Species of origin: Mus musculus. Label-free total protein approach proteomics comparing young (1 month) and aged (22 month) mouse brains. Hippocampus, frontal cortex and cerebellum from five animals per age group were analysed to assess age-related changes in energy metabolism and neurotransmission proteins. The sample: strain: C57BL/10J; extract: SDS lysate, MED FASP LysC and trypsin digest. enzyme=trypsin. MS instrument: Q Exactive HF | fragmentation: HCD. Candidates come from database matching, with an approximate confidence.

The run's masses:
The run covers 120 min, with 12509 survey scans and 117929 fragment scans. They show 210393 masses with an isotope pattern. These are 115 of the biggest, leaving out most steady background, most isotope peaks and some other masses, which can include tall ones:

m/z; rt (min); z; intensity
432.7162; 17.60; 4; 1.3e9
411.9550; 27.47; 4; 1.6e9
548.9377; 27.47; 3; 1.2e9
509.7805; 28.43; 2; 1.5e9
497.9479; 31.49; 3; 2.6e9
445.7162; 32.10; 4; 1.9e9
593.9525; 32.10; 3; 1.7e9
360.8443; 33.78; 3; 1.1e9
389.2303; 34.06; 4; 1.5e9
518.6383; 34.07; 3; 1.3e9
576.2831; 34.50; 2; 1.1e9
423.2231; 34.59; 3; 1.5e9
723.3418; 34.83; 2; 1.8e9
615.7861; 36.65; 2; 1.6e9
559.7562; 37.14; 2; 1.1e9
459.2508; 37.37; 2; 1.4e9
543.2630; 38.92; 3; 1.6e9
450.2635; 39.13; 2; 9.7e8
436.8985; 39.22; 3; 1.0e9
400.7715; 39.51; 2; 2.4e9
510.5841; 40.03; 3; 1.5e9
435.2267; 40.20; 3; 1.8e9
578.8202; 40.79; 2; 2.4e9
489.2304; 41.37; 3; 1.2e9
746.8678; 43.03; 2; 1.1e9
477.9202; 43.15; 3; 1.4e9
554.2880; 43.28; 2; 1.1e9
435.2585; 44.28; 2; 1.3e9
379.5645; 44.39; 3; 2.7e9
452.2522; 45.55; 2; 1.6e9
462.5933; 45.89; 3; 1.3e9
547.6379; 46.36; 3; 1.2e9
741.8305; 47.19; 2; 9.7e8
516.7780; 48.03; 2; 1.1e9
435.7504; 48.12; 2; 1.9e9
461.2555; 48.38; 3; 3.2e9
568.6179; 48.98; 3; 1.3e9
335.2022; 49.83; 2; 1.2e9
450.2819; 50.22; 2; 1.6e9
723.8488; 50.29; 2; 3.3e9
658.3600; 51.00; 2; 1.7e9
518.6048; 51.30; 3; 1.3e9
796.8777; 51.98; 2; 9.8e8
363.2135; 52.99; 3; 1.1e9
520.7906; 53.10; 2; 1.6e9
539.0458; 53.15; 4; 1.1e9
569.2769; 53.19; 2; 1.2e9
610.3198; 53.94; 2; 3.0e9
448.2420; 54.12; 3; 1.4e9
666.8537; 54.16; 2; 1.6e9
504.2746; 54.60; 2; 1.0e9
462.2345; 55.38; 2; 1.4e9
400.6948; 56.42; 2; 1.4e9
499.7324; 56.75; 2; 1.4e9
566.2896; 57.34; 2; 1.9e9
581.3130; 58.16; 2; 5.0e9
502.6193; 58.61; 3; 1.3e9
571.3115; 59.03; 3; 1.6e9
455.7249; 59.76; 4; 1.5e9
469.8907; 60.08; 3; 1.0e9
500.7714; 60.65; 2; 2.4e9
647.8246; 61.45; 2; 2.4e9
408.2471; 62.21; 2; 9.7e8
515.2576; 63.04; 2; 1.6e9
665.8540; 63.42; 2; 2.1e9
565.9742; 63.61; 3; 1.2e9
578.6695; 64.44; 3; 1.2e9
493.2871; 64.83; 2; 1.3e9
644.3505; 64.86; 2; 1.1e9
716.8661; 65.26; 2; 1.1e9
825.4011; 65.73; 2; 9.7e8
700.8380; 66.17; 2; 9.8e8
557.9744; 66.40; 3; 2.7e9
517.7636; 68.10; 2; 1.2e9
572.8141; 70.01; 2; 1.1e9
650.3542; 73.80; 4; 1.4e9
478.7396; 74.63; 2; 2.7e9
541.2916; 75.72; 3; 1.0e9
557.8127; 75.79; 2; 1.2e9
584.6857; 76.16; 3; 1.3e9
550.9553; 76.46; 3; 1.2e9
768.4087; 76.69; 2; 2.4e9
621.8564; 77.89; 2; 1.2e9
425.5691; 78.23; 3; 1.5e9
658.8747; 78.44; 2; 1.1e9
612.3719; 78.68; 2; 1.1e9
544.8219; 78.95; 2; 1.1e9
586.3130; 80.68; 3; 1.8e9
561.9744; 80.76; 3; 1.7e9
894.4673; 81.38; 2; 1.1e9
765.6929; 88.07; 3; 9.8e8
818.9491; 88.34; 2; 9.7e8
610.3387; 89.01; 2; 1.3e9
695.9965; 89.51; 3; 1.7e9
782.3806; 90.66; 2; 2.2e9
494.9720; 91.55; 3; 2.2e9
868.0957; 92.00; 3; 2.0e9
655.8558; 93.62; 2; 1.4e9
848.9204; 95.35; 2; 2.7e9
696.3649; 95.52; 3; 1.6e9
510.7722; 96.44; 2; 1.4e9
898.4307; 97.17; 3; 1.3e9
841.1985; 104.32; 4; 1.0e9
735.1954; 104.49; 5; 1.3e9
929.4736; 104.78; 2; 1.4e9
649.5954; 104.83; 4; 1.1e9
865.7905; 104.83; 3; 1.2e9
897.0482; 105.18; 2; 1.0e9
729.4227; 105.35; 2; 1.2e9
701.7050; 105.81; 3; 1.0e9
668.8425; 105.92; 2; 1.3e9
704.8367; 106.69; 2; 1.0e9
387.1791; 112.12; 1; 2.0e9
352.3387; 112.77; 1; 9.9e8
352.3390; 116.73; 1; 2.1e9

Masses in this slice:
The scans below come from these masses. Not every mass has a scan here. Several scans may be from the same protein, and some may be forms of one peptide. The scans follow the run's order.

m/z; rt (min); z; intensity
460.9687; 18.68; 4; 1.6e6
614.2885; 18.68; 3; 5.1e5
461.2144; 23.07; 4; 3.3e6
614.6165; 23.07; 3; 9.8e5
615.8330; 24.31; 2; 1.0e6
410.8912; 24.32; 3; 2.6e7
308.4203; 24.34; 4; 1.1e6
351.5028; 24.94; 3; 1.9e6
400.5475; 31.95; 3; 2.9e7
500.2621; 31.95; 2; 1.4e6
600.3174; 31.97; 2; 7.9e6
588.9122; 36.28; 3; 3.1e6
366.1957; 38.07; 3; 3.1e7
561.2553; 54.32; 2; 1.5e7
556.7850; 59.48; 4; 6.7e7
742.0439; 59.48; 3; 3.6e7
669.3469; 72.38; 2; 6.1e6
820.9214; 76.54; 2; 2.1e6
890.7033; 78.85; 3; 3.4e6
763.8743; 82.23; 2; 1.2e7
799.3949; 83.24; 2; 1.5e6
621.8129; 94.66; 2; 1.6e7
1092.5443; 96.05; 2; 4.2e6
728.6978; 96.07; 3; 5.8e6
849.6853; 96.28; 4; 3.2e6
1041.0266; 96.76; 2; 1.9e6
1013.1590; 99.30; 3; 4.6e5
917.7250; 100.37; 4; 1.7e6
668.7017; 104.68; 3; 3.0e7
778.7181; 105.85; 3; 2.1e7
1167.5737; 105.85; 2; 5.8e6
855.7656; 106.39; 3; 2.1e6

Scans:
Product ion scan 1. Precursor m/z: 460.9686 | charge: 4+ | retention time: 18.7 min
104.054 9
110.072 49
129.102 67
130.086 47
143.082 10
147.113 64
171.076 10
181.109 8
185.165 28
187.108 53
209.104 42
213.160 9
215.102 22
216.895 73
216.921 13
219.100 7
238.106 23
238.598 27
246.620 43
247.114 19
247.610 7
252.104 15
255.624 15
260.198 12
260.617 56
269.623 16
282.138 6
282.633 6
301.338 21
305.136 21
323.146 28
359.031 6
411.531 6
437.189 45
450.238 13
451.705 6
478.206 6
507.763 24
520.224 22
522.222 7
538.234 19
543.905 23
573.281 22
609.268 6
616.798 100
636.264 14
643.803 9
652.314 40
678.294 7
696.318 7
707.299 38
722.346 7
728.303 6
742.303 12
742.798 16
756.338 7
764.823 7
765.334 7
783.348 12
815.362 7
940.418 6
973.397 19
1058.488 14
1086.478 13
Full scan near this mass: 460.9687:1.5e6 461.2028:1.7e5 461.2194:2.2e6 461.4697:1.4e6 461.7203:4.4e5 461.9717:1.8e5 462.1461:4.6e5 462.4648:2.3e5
Best candidate: HANNTASMHRAAESCIK (confidence 99%)
Fragment ions:
| m/z | ion |
|---|---|
| 104.05 | immonium M |
| 110.07 | immonium H |
| 129.10 | y1-H2O |
| 130.09 | y1-NH3 |
| 143.08 | internal-AA |
| 147.11 | y1 |
| 181.11 | a2 |
| 209.10 | b2 |
| 219.10 | b4 2+ |
| 260.20 | y2 |
| 260.62 | b5-H2O 2+ |
| 269.62 | b5 2+ |
| 305.14 | b6 2+ |
| 323.15 | b3 |
| 411.53 | y11 3+ |
| 437.19 | b4 |
| 450.24 | y4 |
| 507.76 | y9 2+ |
| 520.22 | b5-H2O |
| 538.23 | b5 |
| 573.28 | y10 2+ |
| 609.27 | b6 |
| 616.80 | y11 2+ |
| 643.80 | y12-NH3 2+ |
| 652.31 | y12 2+ |
| 678.29 | b7-H2O |
| 696.32 | b7 |

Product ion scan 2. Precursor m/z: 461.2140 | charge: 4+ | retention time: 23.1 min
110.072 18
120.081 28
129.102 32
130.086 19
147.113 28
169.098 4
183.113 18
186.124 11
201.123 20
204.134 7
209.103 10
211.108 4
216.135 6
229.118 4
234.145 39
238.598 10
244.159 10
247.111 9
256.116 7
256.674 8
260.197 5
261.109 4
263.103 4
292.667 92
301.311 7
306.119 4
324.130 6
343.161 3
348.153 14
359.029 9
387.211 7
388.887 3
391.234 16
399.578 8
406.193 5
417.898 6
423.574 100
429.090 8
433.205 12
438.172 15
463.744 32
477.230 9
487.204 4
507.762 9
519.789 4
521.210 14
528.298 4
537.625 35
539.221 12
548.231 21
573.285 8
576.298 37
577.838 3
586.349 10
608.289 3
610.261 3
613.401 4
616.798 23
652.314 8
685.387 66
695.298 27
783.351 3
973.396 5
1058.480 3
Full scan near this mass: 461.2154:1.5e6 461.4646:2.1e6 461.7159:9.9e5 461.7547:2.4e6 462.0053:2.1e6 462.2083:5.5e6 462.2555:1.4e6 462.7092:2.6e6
Relative to scan 1, the neutral mass is about 0.98 Da heavier. Shared peaks include scan 1's b2, y1, y2, y9 2+, y10 2+, y11 2+ and y12 2+. Shifted by that mass: scan 1's b3 to 324.13, b4 to 438.17, b5 to 539.22, b6 to 610.26.
Best candidate: HAN(+0.98)NTASMHRAAESCIK (confidence 95%)
Fragment ions:
| m/z | ion |
|---|---|
| 110.07 | immonium H |
| 129.10 | y1-H2O |
| 130.09 | y1-NH3 |
| 147.11 | y1 |
| 209.10 | b2 |
| 260.20 | y2 |
| 261.11 | b5-H2O 2+ |
| 306.12 | b3-H2O |
| 324.13 | b3 |
| 438.17 | b4 |
| 507.76 | y9 2+ |
| 521.21 | b5-H2O |
| 539.22 | b5 |
| 573.29 | y10 2+ |
| 608.29 | y11-NH3 2+ |
| 610.26 | b6 |
| 616.80 | y11 2+ |
| 652.31 | y12 2+ |

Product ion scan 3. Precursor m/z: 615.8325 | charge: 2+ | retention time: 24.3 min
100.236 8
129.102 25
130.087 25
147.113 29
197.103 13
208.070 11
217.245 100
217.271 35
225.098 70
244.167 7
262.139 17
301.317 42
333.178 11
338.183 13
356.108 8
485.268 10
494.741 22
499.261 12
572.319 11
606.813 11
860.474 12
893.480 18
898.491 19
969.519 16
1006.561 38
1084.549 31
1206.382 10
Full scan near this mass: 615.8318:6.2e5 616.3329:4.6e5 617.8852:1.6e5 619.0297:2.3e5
Best candidate: SHLGRYLAADK (confidence 99%)
Fragment ions:
| m/z | ion |
|---|---|
| 129.10 | y1-H2O |
| 130.09 | y1-NH3 |
| 147.11 | y1 |
| 197.10 | a2 |
| 225.10 | b2 |
| 262.14 | y2 |
| 333.18 | y3 |
| 338.18 | b3 |
| 485.27 | b9 2+ |
| 572.32 | y10 2+ |
| 893.48 | y8 |
| 898.49 | b8 |
| 969.52 | b9 |
| 1006.56 | y9 |
| 1084.55 | b10 |

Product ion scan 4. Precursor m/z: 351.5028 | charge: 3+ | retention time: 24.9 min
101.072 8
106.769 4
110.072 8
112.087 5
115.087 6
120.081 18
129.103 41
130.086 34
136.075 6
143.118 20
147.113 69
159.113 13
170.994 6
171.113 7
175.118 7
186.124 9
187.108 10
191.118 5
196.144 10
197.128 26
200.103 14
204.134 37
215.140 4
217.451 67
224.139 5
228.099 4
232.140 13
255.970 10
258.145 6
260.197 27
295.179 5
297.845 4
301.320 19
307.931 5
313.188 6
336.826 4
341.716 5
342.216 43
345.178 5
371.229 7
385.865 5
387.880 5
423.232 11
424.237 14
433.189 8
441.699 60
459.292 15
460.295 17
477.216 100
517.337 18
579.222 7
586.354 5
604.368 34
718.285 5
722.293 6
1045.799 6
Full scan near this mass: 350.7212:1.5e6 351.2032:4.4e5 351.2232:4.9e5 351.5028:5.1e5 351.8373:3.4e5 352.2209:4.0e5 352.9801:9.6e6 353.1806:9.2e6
Best candidate: VAFRDCEGR (confidence 98%)
Fragment ions:
| m/z | ion |
|---|---|
| 112.09 | immonium R-NH3 |
| 120.08 | immonium F |
| 143.12 | a2 |
| 171.11 | b2 |
| 175.12 | y1 |
| 232.14 | y2 |
| 433.19 | y7-NH3 2+ |
| 441.70 | y7 2+ |
| 477.22 | y8 2+ |
| 579.22 | y5 |

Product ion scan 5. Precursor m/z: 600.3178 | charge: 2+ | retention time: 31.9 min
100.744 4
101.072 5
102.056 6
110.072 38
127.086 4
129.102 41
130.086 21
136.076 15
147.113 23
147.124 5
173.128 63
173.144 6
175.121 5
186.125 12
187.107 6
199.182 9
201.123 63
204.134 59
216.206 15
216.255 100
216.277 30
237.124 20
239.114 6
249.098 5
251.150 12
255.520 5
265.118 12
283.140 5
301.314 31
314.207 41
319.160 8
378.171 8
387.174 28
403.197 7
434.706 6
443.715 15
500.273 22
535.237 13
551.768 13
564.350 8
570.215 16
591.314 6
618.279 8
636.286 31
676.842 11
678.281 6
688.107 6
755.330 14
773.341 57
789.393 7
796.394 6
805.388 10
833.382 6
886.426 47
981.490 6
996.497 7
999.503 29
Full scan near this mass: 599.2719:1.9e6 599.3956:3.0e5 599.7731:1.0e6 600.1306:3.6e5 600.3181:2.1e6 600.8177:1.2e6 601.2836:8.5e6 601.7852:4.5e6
Best candidate: SIIIHTSEDGK (confidence 99%)
Fragment ions:
| m/z | ion |
|---|---|
| 102.06 | immonium E |
| 110.07 | immonium H |
| 129.10 | y1-H2O |
| 130.09 | y1-NH3 |
| 147.11 | y1 |
| 173.13 | a2 |
| 186.13 | y2-H2O |
| 187.11 | y2-NH3 |
| 201.12 | b2 |
| 204.13 | y2 |
| 239.11 | internal-HT |
| 251.15 | internal-IH |
| 314.21 | b3 |
| 319.16 | y3 |
| 378.17 | y7-H2O 2+ |
| 387.17 | y7 2+ |
| 434.71 | y8-H2O 2+ |
| 443.72 | y8 2+ |
| 535.24 | y5 |
| 564.35 | b5 |
| 591.31 | precursor-H2O 2+ |
| 618.28 | y6-H2O |
| 636.29 | y6 |
| 755.33 | y7-H2O |
| 773.34 | y7 |
| 886.43 | y8 |
| 981.49 | y9-H2O |
| 996.50 | b9 |
| 999.50 | y9 |

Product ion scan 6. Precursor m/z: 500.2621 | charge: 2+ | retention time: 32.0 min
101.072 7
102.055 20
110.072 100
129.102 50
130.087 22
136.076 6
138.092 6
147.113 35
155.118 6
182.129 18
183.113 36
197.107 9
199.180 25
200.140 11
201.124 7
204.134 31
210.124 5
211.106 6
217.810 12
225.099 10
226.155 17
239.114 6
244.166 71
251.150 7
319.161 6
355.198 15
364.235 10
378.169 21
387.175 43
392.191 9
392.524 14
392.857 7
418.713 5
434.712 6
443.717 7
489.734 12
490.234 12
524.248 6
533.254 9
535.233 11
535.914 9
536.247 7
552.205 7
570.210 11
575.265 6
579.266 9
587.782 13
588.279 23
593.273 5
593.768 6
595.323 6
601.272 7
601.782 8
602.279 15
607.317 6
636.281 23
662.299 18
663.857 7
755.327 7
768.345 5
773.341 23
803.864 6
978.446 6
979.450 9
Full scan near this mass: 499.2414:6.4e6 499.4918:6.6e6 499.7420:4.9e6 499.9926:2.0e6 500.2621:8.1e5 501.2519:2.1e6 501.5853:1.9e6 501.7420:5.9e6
Compared with scan 5, this peptide measures about 200.11 Da lighter. The two peak together, so the shorter may have broken off the longer in the ion source. Shared peaks include scan 5's y1, y2, y3, y5, y6, y7, y7 2+ and y8 2+. Moved by the same mass: that scan's b5 to 364.24 (b3 here).
Best candidate: IIHTSEDGK (confidence 90%)
Fragment ions:
| m/z | ion |
|---|---|
| 102.06 | immonium E |
| 110.07 | immonium H |
| 129.10 | y1-H2O |
| 130.09 | y1-NH3 |
| 147.11 | y1 |
| 199.18 | a2 |
| 204.13 | y2 |
| 319.16 | y3 |
| 364.24 | b3 |
| 378.17 | y7-H2O 2+ |
| 387.18 | y7 2+ |
| 434.71 | y8-H2O 2+ |
| 443.72 | y8 2+ |
| 535.23 | y5 |
| 636.28 | y6 |
| 755.33 | y7-H2O |
| 773.34 | y7 |

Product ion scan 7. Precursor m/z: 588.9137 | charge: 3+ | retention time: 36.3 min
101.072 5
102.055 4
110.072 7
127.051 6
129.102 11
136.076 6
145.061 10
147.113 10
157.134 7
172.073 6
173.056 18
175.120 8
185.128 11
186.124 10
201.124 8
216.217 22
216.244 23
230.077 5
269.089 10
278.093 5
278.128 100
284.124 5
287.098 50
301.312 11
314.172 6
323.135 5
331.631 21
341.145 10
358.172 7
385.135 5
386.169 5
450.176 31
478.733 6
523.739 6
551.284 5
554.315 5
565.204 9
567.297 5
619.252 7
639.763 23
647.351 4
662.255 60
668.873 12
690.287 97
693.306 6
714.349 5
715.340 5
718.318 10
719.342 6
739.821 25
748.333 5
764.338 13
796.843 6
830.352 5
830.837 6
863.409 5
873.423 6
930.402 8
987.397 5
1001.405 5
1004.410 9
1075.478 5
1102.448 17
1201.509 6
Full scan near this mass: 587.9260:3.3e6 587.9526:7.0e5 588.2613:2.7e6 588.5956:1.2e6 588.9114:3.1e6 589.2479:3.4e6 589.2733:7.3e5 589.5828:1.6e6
Best candidate: DGNVTCEREVPDGDCR (confidence 99%)
Fragment ions:
| m/z | ion |
|---|---|
| 102.06 | immonium E |
| 145.06 | a2 |
| 172.07 | internal-GN |
| 173.06 | b2 |
| 175.12 | y1 |
| 201.12 | internal-VT |
| 269.09 | b3-H2O |
| 278.13 | y2 |
| 287.10 | b3 |
| 331.63 | y6 2+ |
| 358.17 | a4 |
| 385.14 | internal-PDGD |
| 386.17 | b4 |
| 450.18 | y4 |
| 523.74 | y9 2+ |
| 565.20 | y5 |
| 639.76 | y11 2+ |
| 662.26 | y6 |
| 690.29 | y12 2+ |
| 739.82 | y13 2+ |
| 796.84 | y14 2+ |
| 1004.41 | b9 |

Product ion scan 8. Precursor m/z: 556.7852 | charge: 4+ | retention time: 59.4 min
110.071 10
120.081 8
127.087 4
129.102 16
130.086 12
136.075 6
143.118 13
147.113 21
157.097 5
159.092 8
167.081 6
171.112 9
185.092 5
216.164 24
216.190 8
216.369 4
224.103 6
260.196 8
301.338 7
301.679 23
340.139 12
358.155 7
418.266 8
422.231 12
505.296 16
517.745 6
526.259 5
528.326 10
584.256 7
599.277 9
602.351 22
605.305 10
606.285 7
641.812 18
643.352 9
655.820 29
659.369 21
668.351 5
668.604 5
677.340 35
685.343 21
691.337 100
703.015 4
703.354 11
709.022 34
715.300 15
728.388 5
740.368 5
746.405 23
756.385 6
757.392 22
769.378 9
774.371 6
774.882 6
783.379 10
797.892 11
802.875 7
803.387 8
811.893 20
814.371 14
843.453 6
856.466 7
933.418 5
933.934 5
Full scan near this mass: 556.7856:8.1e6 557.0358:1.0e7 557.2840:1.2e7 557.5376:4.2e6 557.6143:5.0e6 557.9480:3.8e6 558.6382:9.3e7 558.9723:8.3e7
Best candidate: VAFRDCEGRYLAPSGPSGTLK (confidence 99%)
Fragment ions:
| m/z | ion |
|---|---|
| 120.08 | immonium F |
| 129.10 | y1-H2O |
| 130.09 | y1-NH3 |
| 136.08 | immonium Y |
| 143.12 | a2 |
| 147.11 | y1 |
| 157.10 | internal-PS-CO |
| 167.08 | internal-PS-H2O |
| 171.11 | b2 |
| 185.09 | internal-PS |
| 260.20 | y2 |
| 301.68 | y6 2+ |
| 418.27 | y4 |
| 422.23 | y9 2+ |
| 505.30 | y5 |
| 517.75 | b9 2+ |
| 599.28 | b10 2+ |
| 602.35 | y6 |
| 655.82 | b11 2+ |
| 659.37 | y7 |
| 685.34 | y19 3+ |
| 691.34 | b12 2+ |
| 709.02 | y20 3+ |
| 728.39 | y8-H2O |
| 746.41 | y8 |
| 774.37 | b14-H2O 2+ |
| 783.38 | b14 2+ |
| 811.89 | b15 2+ |
| 843.45 | y9 |

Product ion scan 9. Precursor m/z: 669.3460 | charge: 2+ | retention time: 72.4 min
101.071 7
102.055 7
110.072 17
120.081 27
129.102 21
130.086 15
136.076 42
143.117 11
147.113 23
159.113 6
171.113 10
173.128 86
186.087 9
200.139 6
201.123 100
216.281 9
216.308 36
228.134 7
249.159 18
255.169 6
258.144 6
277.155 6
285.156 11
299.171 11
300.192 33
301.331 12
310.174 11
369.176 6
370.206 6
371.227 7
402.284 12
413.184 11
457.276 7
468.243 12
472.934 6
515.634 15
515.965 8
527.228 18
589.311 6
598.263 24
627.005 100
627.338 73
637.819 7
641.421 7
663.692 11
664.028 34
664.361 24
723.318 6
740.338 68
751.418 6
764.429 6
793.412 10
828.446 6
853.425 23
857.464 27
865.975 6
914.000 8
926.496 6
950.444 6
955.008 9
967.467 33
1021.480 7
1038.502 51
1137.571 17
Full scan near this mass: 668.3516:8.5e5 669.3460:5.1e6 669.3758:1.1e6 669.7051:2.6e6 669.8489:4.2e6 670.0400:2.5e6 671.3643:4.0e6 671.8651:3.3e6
Best candidate: SLVANLAAANCYK (confidence 99%)
Fragment ions:
| m/z | ion |
|---|---|
| 129.10 | y1-H2O |
| 130.09 | y1-NH3 |
| 136.08 | immonium Y |
| 143.12 | internal-VA-CO |
| 147.11 | y1 |
| 171.11 | internal-VA |
| 173.13 | a2 |
| 186.09 | internal-AN |
| 200.14 | internal-NL-CO |
| 201.12 | b2 |
| 228.13 | internal-NL |
| 285.16 | internal-VAN |
| 299.17 | internal-ANL |
| 300.19 | b3 |
| 310.17 | y2 |
| 370.21 | internal-ANLA |
| 371.23 | b4 |
| 413.18 | y3 |
| 468.24 | b5-NH3 |
| 527.23 | y4 |
| 598.26 | y5 |
| 723.32 | y7-NH3 |
| 740.34 | y7 |
| 853.43 | y8 |
| 950.44 | y9-NH3 |
| 967.47 | y9 |
| 1021.48 | y10-NH3 |
| 1038.50 | y10 |
| 1137.57 | y11 |

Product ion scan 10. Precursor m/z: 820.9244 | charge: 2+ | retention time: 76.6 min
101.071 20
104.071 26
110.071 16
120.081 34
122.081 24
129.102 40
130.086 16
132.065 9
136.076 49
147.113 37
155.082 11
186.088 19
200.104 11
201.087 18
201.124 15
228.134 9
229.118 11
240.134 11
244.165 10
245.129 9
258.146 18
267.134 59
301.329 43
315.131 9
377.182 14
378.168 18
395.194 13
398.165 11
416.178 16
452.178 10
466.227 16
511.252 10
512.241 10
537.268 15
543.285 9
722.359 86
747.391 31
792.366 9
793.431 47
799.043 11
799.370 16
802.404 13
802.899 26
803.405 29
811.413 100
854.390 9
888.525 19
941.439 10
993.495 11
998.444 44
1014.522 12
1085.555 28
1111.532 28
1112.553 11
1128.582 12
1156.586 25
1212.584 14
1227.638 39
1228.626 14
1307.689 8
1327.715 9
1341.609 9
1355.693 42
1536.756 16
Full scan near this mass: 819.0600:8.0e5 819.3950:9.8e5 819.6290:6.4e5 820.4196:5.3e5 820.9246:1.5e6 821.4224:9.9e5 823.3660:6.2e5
Best candidate: FPLTSFRGSPFQEK (confidence 60%); something unlisted (confidence 40%)
Fragment ions:
| m/z | ion |
|---|---|
| 101.07 | immonium Q |
| 120.08 | immonium F |
| 129.10 | y1-H2O |
| 130.09 | y1-NH3 |
| 147.11 | y1 |
| 245.13 | b2 |
| 258.15 | y2-H2O |
| 466.23 | y8-NH3 2+ |
| 537.27 | b10-NH3 2+ |
| 747.39 | y13 2+ |

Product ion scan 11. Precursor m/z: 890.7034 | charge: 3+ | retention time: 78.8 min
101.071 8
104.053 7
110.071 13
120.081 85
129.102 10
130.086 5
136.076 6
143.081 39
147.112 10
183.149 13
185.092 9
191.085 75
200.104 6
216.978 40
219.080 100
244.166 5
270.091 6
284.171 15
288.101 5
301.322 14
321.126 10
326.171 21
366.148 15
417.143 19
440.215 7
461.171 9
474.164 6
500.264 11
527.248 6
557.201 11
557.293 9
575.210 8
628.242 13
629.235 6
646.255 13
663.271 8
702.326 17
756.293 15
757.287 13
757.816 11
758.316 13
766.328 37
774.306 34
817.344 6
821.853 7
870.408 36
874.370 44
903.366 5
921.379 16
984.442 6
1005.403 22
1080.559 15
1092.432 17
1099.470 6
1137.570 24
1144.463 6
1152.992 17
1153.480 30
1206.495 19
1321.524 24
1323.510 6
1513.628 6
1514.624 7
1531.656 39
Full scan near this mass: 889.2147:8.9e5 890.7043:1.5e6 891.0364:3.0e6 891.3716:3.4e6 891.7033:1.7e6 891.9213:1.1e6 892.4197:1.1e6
Best candidate: SMFPSCEGTAQPLDNSMGDSDCLHK (confidence 99%)
Fragment ions:
| m/z | ion |
|---|---|
| 101.07 | immonium Q |
| 104.05 | immonium M |
| 110.07 | immonium H |
| 120.08 | immonium F |
| 129.10 | y1-H2O |
| 130.09 | y1-NH3 |
| 147.11 | y1 |
| 185.09 | internal-PS |
| 191.09 | a2 |
| 200.10 | internal-AQ |
| 219.08 | b2 |
| 270.09 | internal-PSC-H2O |
| 284.17 | y2 |
| 288.10 | internal-PSC |
| 326.17 | internal-PLD |
| 366.15 | b3 |
| 417.14 | internal-PSCE |
| 440.22 | internal-PLDN |
| 474.16 | internal-PSCEG |
| 500.26 | y4 |
| 527.25 | internal-PLDNS |
| 575.21 | internal-PSCEGT |
| 702.33 | y6 |
| 757.82 | y14-NH3 2+ |
| 758.32 | y14-NH3 2+ M+1 |
| 766.33 | y14 2+ |
| 817.34 | y7 |
| 821.85 | y15-NH3 2+ |
| 874.37 | y8 |
| 1005.40 | y9 |
| 1092.43 | y10 |
| 1144.46 | y22-NH3 2+ |
| 1152.99 | y22 2+ |
| 1206.50 | y11 |
| 1321.52 | y12 |
| 1513.63 | y14-H2O |
| 1514.62 | y14-NH3 |
| 1531.66 | y14 |

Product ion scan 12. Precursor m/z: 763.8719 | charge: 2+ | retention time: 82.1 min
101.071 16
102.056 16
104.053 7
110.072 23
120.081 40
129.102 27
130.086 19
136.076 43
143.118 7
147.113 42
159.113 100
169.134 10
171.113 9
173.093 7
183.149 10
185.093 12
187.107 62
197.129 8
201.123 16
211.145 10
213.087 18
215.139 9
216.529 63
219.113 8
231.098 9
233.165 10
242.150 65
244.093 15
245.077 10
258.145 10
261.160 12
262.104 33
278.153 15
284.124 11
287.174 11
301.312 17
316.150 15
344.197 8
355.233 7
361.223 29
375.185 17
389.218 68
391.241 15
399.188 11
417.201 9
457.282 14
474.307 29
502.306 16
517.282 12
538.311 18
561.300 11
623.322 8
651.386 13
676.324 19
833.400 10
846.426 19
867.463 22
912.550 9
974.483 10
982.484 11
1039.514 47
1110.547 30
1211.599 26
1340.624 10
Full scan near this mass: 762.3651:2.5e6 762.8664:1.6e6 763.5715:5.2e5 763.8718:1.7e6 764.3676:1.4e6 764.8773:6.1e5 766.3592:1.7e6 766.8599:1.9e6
Best candidate: SVETAGDSELFLMK (confidence 99%)
Fragment ions:
| m/z | ion |
|---|---|
| 102.06 | immonium E |
| 104.05 | immonium M |
| 120.08 | immonium F |
| 129.10 | y1-H2O |
| 130.09 | y1-NH3 |
| 147.11 | y1 |
| 159.11 | a2 |
| 187.11 | b2 |
| 244.09 | internal-AGD |
| 278.15 | y2 |
| 316.15 | b3 |
| 391.24 | y3 |
| 399.19 | b4-H2O |
| 417.20 | b4 |
| 538.31 | y4 |
| 651.39 | y5 |
| 867.46 | y7 |
| 982.48 | y8 |
| 1039.51 | y9 |
| 1110.55 | y10 |
| 1211.60 | y11 |
| 1340.62 | y12 |

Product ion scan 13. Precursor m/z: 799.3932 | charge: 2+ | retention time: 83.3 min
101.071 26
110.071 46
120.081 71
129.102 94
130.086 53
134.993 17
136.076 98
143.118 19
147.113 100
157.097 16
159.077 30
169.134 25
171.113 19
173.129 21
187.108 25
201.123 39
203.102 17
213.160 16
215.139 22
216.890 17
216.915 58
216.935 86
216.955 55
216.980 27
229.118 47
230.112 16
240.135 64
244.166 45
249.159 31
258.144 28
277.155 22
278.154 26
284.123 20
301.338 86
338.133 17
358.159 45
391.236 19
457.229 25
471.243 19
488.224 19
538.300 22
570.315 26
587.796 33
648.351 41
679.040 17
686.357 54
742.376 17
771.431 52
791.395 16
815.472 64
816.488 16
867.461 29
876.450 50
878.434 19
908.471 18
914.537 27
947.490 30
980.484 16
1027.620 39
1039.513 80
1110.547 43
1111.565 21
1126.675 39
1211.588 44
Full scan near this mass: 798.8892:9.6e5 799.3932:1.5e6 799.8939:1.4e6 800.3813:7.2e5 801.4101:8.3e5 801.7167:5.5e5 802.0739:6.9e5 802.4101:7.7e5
Compared with scan 12, this peptide measures about 71.04 Da heavier. Shared peaks include that scan's y1, y2, y3, y4, y7, y9, y10 and y11. Moved by the same mass: that scan's b2 to 258.14 (b3 here).
Best candidate: ASVETAGDSELFLMK (confidence 99%)
Fragment ions:
| m/z | ion |
|---|---|
| 120.08 | immonium F |
| 129.10 | y1-H2O |
| 130.09 | y1-NH3 |
| 147.11 | y1 |
| 159.08 | b2 |
| 230.11 | internal-TAG |
| 240.14 | b3-H2O |
| 258.14 | b3 |
| 278.15 | y2 |
| 391.24 | y3 |
| 538.30 | y4 |
| 867.46 | y7 |
| 1039.51 | y9 |
| 1110.55 | y10 |
| 1211.59 | y11 |

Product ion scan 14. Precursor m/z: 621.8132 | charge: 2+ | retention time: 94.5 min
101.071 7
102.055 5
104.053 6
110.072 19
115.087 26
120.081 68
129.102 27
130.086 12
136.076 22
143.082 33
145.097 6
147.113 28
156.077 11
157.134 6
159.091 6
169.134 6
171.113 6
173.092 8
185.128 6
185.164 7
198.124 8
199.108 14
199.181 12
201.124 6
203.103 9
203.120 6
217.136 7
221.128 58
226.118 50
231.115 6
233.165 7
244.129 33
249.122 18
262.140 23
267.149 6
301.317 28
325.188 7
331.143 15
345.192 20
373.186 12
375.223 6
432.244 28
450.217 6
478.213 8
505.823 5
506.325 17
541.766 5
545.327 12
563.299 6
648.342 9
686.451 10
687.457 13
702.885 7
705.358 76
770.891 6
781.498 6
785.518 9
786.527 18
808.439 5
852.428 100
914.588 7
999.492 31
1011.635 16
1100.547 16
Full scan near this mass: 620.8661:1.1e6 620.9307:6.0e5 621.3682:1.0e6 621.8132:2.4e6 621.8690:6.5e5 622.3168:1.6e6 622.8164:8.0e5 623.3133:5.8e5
Best candidate: AATFFGCIGIDK (confidence 99%)
Fragment ions:
| m/z | ion |
|---|---|
| 115.09 | a2 |
| 120.08 | immonium F |
| 129.10 | y1-H2O |
| 130.09 | y1-NH3 |
| 143.08 | b2 |
| 145.10 | internal-AT-CO |
| 147.11 | y1 |
| 171.11 | internal-IG |
| 173.09 | internal-AT |
| 221.13 | internal-TF-CO |
| 226.12 | b3-H2O |
| 231.12 | internal-TF-H2O |
| 244.13 | b3 |
| 249.12 | internal-TF |
| 262.14 | y2 |
| 331.14 | internal-GCIG |
| 373.19 | b4-H2O |
| 375.22 | y3 |
| 432.24 | y4 |
| 541.77 | y10-H2O 2+ |
| 545.33 | y5 |
| 648.34 | y6 |
| 705.36 | y7 |
| 852.43 | y8 |
| 999.49 | y9 |
| 1100.55 | y10 |

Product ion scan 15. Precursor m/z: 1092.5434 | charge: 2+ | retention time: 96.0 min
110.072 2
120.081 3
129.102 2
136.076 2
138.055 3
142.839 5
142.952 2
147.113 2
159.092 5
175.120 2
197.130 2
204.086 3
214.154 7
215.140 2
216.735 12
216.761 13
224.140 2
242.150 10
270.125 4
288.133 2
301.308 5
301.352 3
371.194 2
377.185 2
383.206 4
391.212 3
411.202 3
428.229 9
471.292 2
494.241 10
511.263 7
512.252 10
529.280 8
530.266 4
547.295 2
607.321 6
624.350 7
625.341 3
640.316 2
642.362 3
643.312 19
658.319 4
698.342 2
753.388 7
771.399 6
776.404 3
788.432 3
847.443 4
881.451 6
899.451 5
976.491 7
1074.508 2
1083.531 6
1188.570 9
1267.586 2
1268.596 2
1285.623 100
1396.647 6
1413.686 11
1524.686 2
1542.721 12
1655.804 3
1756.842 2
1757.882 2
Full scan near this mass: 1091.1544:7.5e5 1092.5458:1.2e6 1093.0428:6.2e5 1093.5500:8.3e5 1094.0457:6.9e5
Best candidate: QIWTLEQPPDEAGSAAVCLR (confidence 99%)
Fragment ions:
| m/z | ion |
|---|---|
| 159.09 | immonium W |
| 175.12 | y1 |
| 197.13 | internal-TL-H2O |
| 214.15 | a2 |
| 215.14 | internal-TL |
| 224.14 | b2-H2O |
| 242.15 | b2 |
| 270.13 | internal-WT-H2O |
| 288.13 | internal-WT |
| 371.19 | internal-LEQ |
| 391.21 | y3 |
| 411.20 | b3-NH3 |
| 428.23 | b3 |
| 511.26 | b4-H2O |
| 512.25 | b4-NH3 |
| 529.28 | b4 |
| 624.35 | b5-H2O |
| 625.34 | b5-NH3 |
| 642.36 | b5 |
| 643.31 | y13 2+ |
| 698.34 | y14-H2O 2+ |
| 753.39 | b6-H2O |
| 771.40 | b6 |
| 776.40 | y8 |
| 847.44 | y9 |
| 881.45 | b7-H2O |
| 899.45 | b7 |
| 976.49 | y10 |
| 1083.53 | precursor-H2O 2+ |
| 1188.57 | y12 |
| 1268.60 | y13-NH3 |
| 1285.62 | y13 |
| 1396.65 | y14-NH3 |
| 1413.69 | y14 |
| 1524.69 | y15-H2O |
| 1542.72 | y15 |
| 1655.80 | y16 |
| 1756.84 | y17 |

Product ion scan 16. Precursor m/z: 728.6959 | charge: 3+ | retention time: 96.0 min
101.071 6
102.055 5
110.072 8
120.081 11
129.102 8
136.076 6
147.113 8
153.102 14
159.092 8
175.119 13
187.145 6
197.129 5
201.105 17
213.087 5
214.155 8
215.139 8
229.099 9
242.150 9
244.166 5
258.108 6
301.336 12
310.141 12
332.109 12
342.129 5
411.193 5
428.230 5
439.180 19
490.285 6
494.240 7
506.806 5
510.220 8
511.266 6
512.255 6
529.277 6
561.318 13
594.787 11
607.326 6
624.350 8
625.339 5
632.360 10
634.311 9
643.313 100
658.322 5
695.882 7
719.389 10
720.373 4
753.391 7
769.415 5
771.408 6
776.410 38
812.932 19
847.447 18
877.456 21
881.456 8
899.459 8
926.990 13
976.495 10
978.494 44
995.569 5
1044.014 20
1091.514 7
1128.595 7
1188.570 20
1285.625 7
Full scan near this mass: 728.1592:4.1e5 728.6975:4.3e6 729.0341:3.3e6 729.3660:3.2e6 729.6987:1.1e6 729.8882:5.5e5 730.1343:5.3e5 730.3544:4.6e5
The same neutral mass as scan 15, at another charge and at about the same time. The peaks in common include that scan's b7, y1, y8, y9, y10, y12, y13 and y13 2+.
Best candidate: QIWTLEQPPDEAGSAAVCLR (confidence 99%)
Fragment ions:
| m/z | ion |
|---|---|
| 101.07 | a1 |
| 102.06 | immonium E |
| 159.09 | immonium W |
| 175.12 | y1 |
| 187.15 | internal-TL-CO |
| 197.13 | internal-TL-H2O |
| 213.09 | internal-PD |
| 214.16 | a2 |
| 215.14 | internal-TL |
| 242.15 | b2 |
| 258.11 | internal-EQ |
| 310.14 | internal-PPD |
| 342.13 | internal-PDE |
| 428.23 | b3 |
| 439.18 | internal-PPDE |
| 490.29 | y4 |
| 510.22 | internal-PPDEA |
| 511.27 | b4-H2O |
| 512.26 | b4-NH3 |
| 529.28 | b4 |
| 561.32 | y5 |
| 594.79 | y12 2+ |
| 624.35 | b5-H2O |
| 625.34 | b5-NH3 |
| 632.36 | y6 |
| 634.31 | y13-H2O 2+ |
| 643.31 | y13 2+ |
| 719.39 | y7 |
| 753.39 | b6-H2O |
| 771.41 | b6 |
| 776.41 | y8 |
| 847.45 | y9 |
| 881.46 | b7-H2O |
| 899.46 | b7 |
| 976.50 | y10 |
| 978.49 | b8-H2O |
| 1091.51 | y11 |
| 1188.57 | y12 |
| 1285.63 | y13 |

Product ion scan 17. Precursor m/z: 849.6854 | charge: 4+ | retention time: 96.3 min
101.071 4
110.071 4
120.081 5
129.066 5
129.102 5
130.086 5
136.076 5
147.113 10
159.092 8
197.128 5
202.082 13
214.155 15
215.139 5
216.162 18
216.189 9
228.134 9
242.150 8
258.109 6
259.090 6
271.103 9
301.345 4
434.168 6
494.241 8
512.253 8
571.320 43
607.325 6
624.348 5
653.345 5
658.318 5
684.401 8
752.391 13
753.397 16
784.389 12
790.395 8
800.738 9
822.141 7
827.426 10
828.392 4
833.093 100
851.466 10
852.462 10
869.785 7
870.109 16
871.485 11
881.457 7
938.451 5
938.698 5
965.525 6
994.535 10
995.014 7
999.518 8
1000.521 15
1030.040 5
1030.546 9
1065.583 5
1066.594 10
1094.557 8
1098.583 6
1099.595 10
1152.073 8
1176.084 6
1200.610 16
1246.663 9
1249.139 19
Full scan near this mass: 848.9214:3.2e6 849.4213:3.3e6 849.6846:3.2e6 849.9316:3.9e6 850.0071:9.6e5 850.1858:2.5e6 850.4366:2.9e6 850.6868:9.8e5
Relative to scan 16, the neutral mass is about 1211.65 Da heavier. Shared peaks include that scan's b2. Moved by the same mass, divided by the ion's charge: that scan's y12 2+ to 1200.61 (y23 2+ here), y13 2+ to 1249.14 (y24 2+ here).
Best candidate: QIWTLEQPPDEAGSAAVCLRSHLGRYLAADK (confidence 90%)
Fragment ions:
| m/z | ion |
|---|---|
| 101.07 | a1 |
| 110.07 | immonium H |
| 129.07 | internal-AG |
| 129.10 | y1-H2O |
| 130.09 | y1-NH3 |
| 136.08 | immonium Y |
| 147.11 | y1 |
| 159.09 | immonium W |
| 197.13 | internal-TL-H2O |
| 214.16 | a2 |
| 215.14 | internal-TL |
| 242.15 | b2 |
| 258.11 | internal-EQ |
| 512.25 | b4-NH3 |
| 607.33 | y11-NH3 2+ |
| 624.35 | b5-H2O |
| 753.40 | b6-H2O |
| 800.74 | y23 3+ |
| 833.09 | y24 3+ |
| 851.47 | y15 2+ |
| 881.46 | b7-H2O |
| 994.54 | y19 2+ |
| 1030.04 | y20 2+ |
| 1030.55 | y20 2+ M+1 |
| 1094.56 | y21 2+ |
| 1152.07 | y22 2+ |
| 1200.61 | y23 2+ |
| 1249.14 | y24 2+ |

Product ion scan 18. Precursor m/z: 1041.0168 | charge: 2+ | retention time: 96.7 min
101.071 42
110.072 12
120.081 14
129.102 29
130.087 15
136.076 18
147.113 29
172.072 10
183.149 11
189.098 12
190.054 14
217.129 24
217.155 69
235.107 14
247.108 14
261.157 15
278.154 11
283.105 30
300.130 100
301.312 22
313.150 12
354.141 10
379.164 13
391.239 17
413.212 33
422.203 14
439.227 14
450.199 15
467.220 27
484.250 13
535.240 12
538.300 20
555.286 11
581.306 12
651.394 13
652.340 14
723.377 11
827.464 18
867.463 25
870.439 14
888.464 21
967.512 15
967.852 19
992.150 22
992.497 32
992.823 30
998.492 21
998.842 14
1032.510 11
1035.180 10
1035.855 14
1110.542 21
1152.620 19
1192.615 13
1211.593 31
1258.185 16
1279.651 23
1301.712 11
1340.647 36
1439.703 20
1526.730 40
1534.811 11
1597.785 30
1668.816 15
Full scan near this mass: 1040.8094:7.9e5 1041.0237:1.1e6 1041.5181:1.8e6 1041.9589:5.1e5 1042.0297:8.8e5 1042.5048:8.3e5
Against scan 13, the neutral mass is about 483.25 Da heavier. Shared peaks include that scan's y1, y2, y3, y4, y7, y10 and y11.
Best candidate: NGQLAASVETAGDSELFLMK (confidence 99%)
Fragment ions:
| m/z | ion |
|---|---|
| 101.07 | immonium Q |
| 120.08 | immonium F |
| 129.10 | y1-H2O |
| 130.09 | y1-NH3 |
| 147.11 | y1 |
| 172.07 | b2 |
| 278.15 | y2 |
| 283.11 | b3-NH3 |
| 300.13 | b3 |
| 391.24 | y3 |
| 413.21 | b4 |
| 467.22 | b5-NH3 |
| 484.25 | b5 |
| 538.30 | y4 |
| 555.29 | b6 |
| 651.39 | y5 |
| 723.38 | b8-H2O |
| 867.46 | y7 |
| 870.44 | b9 |
| 1032.51 | precursor-NH3 2+ |
| 1110.54 | y10 |
| 1211.59 | y11 |
| 1340.65 | y12 |
| 1439.70 | y13 |
| 1526.73 | y14 |
| 1597.79 | y15 |
| 1668.82 | y16 |

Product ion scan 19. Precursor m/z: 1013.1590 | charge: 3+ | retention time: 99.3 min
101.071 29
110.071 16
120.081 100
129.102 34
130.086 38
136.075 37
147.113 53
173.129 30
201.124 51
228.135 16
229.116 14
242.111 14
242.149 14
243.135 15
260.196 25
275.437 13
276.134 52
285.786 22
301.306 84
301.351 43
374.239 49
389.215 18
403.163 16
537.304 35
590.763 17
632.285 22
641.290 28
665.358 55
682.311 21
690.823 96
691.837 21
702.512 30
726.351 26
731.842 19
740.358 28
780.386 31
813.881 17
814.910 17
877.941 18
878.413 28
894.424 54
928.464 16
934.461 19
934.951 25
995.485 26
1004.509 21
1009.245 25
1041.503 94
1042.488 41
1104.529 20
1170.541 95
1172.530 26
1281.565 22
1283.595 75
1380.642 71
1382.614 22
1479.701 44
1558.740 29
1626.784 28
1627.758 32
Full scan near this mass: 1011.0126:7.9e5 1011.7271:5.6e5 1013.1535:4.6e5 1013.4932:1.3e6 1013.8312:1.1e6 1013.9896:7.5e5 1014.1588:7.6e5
Best candidate: VTGTLDANRSSYDVFQLEFNDGAYNIK (confidence 99%)
Fragment ions:
| m/z | ion |
|---|---|
| 101.07 | immonium Q |
| 120.08 | immonium F |
| 129.10 | y1-H2O |
| 130.09 | y1-NH3 |
| 136.08 | immonium Y |
| 147.11 | y1 |
| 173.13 | a2 |
| 201.12 | b2 |
| 228.14 | internal-NI |
| 229.12 | internal-LD |
| 242.15 | internal-QL |
| 243.14 | internal-LE |
| 260.20 | y2 |
| 276.13 | internal-FQ |
| 374.24 | y3 |
| 389.22 | internal-FQL |
| 537.30 | y4 |
| 665.36 | y6 |
| 682.31 | b13-NH3 2+ |
| 690.82 | b13 2+ |
| 731.84 | b14-NH3 2+ |
| 740.36 | b14 2+ |
| 780.39 | y7 |
| 813.88 | b15 2+ |
| 878.41 | y15-NH3 2+ |
| 894.42 | y8 |
| 934.46 | b17 2+ |
| 1041.50 | y9 |
| 1170.54 | y10 |
| 1283.60 | y22 2+ |
| 1380.64 | b13 |
| 1479.70 | b14 |
| 1558.74 | y13 |
| 1626.78 | b15 |

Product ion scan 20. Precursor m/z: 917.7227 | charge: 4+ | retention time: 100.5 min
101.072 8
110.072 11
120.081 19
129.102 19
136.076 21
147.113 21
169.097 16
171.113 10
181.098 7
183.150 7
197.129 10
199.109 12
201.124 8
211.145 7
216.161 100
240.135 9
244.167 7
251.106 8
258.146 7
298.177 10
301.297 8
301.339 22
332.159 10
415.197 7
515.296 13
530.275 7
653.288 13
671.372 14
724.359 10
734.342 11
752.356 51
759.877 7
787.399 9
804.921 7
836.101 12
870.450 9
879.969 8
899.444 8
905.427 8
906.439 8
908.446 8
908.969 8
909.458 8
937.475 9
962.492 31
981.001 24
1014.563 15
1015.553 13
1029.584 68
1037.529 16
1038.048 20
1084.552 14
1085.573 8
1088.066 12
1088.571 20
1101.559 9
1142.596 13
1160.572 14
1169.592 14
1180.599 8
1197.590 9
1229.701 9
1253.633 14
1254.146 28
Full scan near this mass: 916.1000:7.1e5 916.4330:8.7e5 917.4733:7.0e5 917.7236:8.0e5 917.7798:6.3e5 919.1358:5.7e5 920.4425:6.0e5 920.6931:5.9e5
Best candidate: ESEGHLVPLPTPAYTLSDEDSVVSIPPQRYIQK selected as M+2 (confidence 90%)
Fragment ions:
| m/z | ion |
|---|---|
| 101.07 | immonium Q |
| 110.07 | immonium H |
| 129.10 | y1-H2O |
| 136.08 | immonium Y |
| 147.11 | y1 |
| 169.10 | internal-PA |
| 171.11 | internal-PT-CO |
| 181.10 | internal-PT-H2O |
| 183.15 | internal-PL-CO |
| 197.13 | internal-VP |
| 199.11 | internal-PT |
| 201.12 | internal-LS |
| 211.15 | internal-PL |
| 258.15 | y2-NH3 |
| 298.18 | internal-SIP |
| 332.16 | internal-PAY |
| 515.30 | y8 2+ |
| 530.28 | b10 2+ |
| 653.29 | b6 |
| 724.36 | a7 |
| 734.34 | b7-H2O |
| 752.36 | b7 |
| 836.10 | y22 3+ |
| 879.97 | y15 2+ |
| 937.48 | y16 2+ |
| 962.49 | b9 |
| 981.00 | y17 2+ |
| 1029.58 | y8 |
| 1037.53 | y18 2+ |
| 1088.07 | y19 2+ |
| 1088.57 | y29 3+ |
| 1142.60 | b11-H2O |
| 1160.57 | b11 |
| 1169.59 | y20 2+ |
| 1229.70 | y10 |
| 1253.63 | y22 2+ |

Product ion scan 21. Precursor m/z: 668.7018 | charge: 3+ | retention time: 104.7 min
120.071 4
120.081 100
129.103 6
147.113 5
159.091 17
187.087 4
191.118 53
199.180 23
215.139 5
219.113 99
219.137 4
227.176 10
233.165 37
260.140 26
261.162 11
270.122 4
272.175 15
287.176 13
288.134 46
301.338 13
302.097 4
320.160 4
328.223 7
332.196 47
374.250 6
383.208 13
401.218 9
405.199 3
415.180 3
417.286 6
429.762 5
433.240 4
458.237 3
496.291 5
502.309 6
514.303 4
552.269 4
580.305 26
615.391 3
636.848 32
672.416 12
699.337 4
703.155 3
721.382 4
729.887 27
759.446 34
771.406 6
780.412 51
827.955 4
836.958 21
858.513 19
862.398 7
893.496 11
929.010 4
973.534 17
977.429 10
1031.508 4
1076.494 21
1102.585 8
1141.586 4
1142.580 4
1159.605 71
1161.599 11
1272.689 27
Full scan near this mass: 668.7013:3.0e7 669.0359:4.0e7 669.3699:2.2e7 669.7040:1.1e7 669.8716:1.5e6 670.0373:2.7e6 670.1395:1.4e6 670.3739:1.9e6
Best candidate: FALITWIGEDVSGLQRAK (confidence 99%)
Fragment ions:
| m/z | ion |
|---|---|
| 120.08 | immonium F |
| 129.10 | y1-H2O |
| 147.11 | y1 |
| 159.09 | immonium W |
| 191.12 | a2 |
| 199.18 | internal-LI-CO |
| 215.14 | internal-IT |
| 219.11 | b2 |
| 227.18 | internal-LI |
| 260.14 | internal-TW-CO |
| 270.12 | internal-TW-H2O |
| 288.13 | internal-TW |
| 302.10 | internal-GED |
| 328.22 | internal-LIT |
| 332.20 | b3 |
| 374.25 | y3 |
| 383.21 | internal-ITW-H2O |
| 401.22 | internal-ITW |
| 415.18 | internal-IGED |
| 429.76 | y8 2+ |
| 458.24 | internal-TWIG |
| 502.31 | y4 |
| 514.30 | internal-LITW |
| 580.31 | y11 2+ |
| 615.39 | y5 |
| 636.85 | y12 2+ |
| 672.42 | y6 |
| 729.89 | y13 2+ |
| 759.45 | y7 |
| 771.41 | y14-H2O 2+ |
| 780.41 | y14 2+ |
| 827.96 | y15-H2O 2+ |
| 836.96 | y15 2+ |
| 858.51 | y8 |
| 893.50 | y16 2+ |
| 929.01 | y17 2+ |
| 973.53 | y9 |
| 1102.59 | y10 |
| 1141.59 | y11-H2O |
| 1142.58 | y11-NH3 |
| 1159.61 | y11 |
| 1272.69 | y12 |

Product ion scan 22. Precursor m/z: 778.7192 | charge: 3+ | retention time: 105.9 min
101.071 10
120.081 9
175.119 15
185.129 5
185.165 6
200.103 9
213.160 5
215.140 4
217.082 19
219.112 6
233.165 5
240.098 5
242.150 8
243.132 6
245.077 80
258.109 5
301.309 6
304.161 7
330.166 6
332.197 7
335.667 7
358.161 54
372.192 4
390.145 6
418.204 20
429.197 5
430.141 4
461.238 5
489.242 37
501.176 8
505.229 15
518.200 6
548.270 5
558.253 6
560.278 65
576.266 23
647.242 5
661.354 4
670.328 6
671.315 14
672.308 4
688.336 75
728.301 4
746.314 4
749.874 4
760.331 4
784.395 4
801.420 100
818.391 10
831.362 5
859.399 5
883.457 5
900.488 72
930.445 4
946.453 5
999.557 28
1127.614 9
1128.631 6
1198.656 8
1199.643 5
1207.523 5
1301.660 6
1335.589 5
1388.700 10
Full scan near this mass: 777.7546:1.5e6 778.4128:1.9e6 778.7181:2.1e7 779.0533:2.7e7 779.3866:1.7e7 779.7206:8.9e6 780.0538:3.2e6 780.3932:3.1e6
Best candidate: DELFALEQSCAQVVLQAANER (confidence 99%)
Fragment ions:
| m/z | ion |
|---|---|
| 101.07 | immonium Q |
| 120.08 | immonium F |
| 175.12 | y1 |
| 185.13 | internal-AL |
| 185.17 | internal-VL-CO |
| 200.10 | internal-AQ |
| 213.16 | internal-VL |
| 215.14 | internal-EL-CO |
| 217.08 | a2 |
| 219.11 | internal-FA |
| 240.10 | internal-EQ-H2O |
| 242.15 | internal-LQ |
| 243.13 | internal-EL |
| 245.08 | b2 |
| 258.11 | internal-EQ |
| 304.16 | y2 |
| 330.17 | a3 |
| 332.20 | internal-LFA |
| 335.67 | y6-H2O 2+ |
| 358.16 | b3 |
| 390.15 | internal-QSCA |
| 418.20 | y3 |
| 461.24 | internal-ELFA |
| 489.24 | y4 |
| 505.23 | b4 |
| 548.27 | a5 |
| 558.25 | b5-H2O |
| 560.28 | y5 |
| 576.27 | b5 |
| 670.33 | y6-H2O |
| 671.32 | y6-NH3 |
| 688.34 | y6 |
| 749.87 | y14-H2O 2+ |
| 784.40 | y7-NH3 |
| 801.42 | y7 |
| 818.39 | b7 |
| 883.46 | y8-NH3 |
| 900.49 | y8 |
| 946.45 | b8 |
| 999.56 | y9 |
| 1127.61 | y10 |
| 1198.66 | y11 |
| 1207.52 | b11 |
| 1301.66 | y12 |
| 1335.59 | b12 |
| 1388.70 | y13 |

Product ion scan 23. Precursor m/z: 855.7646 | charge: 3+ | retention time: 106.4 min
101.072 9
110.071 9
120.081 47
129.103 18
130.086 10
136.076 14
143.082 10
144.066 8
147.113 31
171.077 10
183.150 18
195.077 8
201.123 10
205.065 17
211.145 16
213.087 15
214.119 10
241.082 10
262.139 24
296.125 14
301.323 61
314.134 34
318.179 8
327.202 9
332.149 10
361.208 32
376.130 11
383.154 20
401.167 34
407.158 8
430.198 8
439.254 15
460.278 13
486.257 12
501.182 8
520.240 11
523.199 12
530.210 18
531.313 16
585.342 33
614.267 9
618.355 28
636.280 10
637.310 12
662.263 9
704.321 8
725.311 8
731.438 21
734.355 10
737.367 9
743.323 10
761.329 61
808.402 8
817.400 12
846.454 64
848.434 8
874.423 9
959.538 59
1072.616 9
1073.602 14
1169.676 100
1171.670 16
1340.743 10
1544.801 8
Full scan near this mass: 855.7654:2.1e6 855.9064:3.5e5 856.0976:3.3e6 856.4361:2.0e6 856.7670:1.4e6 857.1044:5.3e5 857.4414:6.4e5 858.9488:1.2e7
Best candidate: (+42.01)-TSTSENVLFGM(+15.99)GNPLLDISAVVDK (confidence 99%)
Fragment ions:
| m/z | ion |
|---|---|
| 120.08 | immonium F |
| 129.10 | y1-H2O |
| 130.09 | y1-NH3 |
| 144.07 | b1 |
| 147.11 | y1 |
| 183.15 | internal-PL-CO |
| 201.12 | internal-IS |
| 205.07 | internal-GM(+15.99) |
| 211.15 | internal-PL |
| 213.09 | b2-H2O |
| 214.12 | internal-NV |
| 262.14 | y2 |
| 314.13 | b3-H2O |
| 318.18 | internal-LFG |
| 327.20 | internal-NVL |
| 332.15 | b3 |
| 361.21 | y3 |
| 376.13 | internal-GM(+15.99)GN |
| 401.17 | b4-H2O |
| 439.25 | internal-PLLD |
| 460.28 | y4 |
| 530.21 | b5-H2O |
| 531.31 | y5 |
| 585.34 | y11 2+ |
| 618.36 | y6 |
| 662.26 | b6 |
| 731.44 | y7 |
| 743.32 | b7-H2O |
| 761.33 | b7 |
| 846.45 | y8 |
| 874.42 | b8 |
| 959.54 | y9 |
| 1072.62 | y10 |
| 1169.68 | y11 |
| 1340.74 | y13 |
| 1544.80 | y15 |

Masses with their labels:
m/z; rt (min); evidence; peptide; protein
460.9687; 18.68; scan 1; HANNTASMHRAAESCIK; Cnr1
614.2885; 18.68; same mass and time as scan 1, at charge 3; HANNTASMHRAAESCIK; Cnr1
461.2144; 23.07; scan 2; HAN(+0.98)NTASMHRAAESCIK; Cnr1
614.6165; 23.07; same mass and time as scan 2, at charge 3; HAN(+0.98)NTASMHRAAESCIK; Cnr1
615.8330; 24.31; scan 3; SHLGRYLAADK; Fscn1
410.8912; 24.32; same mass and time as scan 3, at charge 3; SHLGRYLAADK; Fscn1
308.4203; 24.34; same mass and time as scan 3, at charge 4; SHLGRYLAADK; Fscn1
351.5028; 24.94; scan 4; VAFRDCEGR; Fscn1
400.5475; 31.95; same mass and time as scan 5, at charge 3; SIIIHTSEDGK; Cnr1
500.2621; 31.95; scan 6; IIHTSEDGK; Cnr1
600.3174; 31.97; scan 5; SIIIHTSEDGK; Cnr1
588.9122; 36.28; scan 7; DGNVTCEREVPDGDCR; Fscn1
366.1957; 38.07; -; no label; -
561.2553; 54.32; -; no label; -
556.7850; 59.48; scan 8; VAFRDCEGRYLAPSGPSGTLK; Fscn1
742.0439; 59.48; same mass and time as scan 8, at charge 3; VAFRDCEGRYLAPSGPSGTLK; Fscn1
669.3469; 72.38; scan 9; SLVANLAAANCYK; Adk
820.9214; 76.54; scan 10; FPLTSFRGSPFQEK (uncertain); Cnr1, if the peptide is right
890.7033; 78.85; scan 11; SMFPSCEGTAQPLDNSMGDSDCLHK; Cnr1
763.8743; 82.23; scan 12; SVETAGDSELFLMK; Fscn1
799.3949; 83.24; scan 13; ASVETAGDSELFLMK; Fscn1
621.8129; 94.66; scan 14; AATFFGCIGIDK; Adk
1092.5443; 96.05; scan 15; QIWTLEQPPDEAGSAAVCLR; Fscn1
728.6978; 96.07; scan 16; QIWTLEQPPDEAGSAAVCLR; Fscn1
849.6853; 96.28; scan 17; QIWTLEQPPDEAGSAAVCLRSHLGRYLAADK; Fscn1
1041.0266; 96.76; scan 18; NGQLAASVETAGDSELFLMK; Fscn1
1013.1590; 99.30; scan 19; VTGTLDANRSSYDVFQLEFNDGAYNIK; Fscn1
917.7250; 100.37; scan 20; ESEGHLVPLPTPAYTLSDEDSVVSIPPQRYIQK selected as M+2; Smcr8
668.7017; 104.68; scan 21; FALITWIGEDVSGLQRAK; Cotl1
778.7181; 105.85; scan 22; DELFALEQSCAQVVLQAANER; Fscn1
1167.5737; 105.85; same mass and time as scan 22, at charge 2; DELFALEQSCAQVVLQAANER; Fscn1
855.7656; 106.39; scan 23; (+42.01)-TSTSENVLFGM(+15.99)GNPLLDISAVVDK; a variant or close relative of Adk

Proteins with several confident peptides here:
- Scans 1, 2, 5, 6 and 11: 4 peptides of Cannabinoid receptor 1 (Cnr1, P47746). These scans cover residues 317-327 and 411-452 of its 473 residues. Scan 10 may belong here too.
- Scans 3, 4, 7, 8, 12, 13, 15, 16, 17, 18, 19 and 22: 11 peptides of Fascin (Fscn1, Q61553). These scans cover residues 44-90, 221-241, 251-271, 360-379 and 400-426 of its 493 residues.
- Scans 9, 14 and 23: 3 peptides of Adenosine kinase (Adk, P55264) or of its close relatives.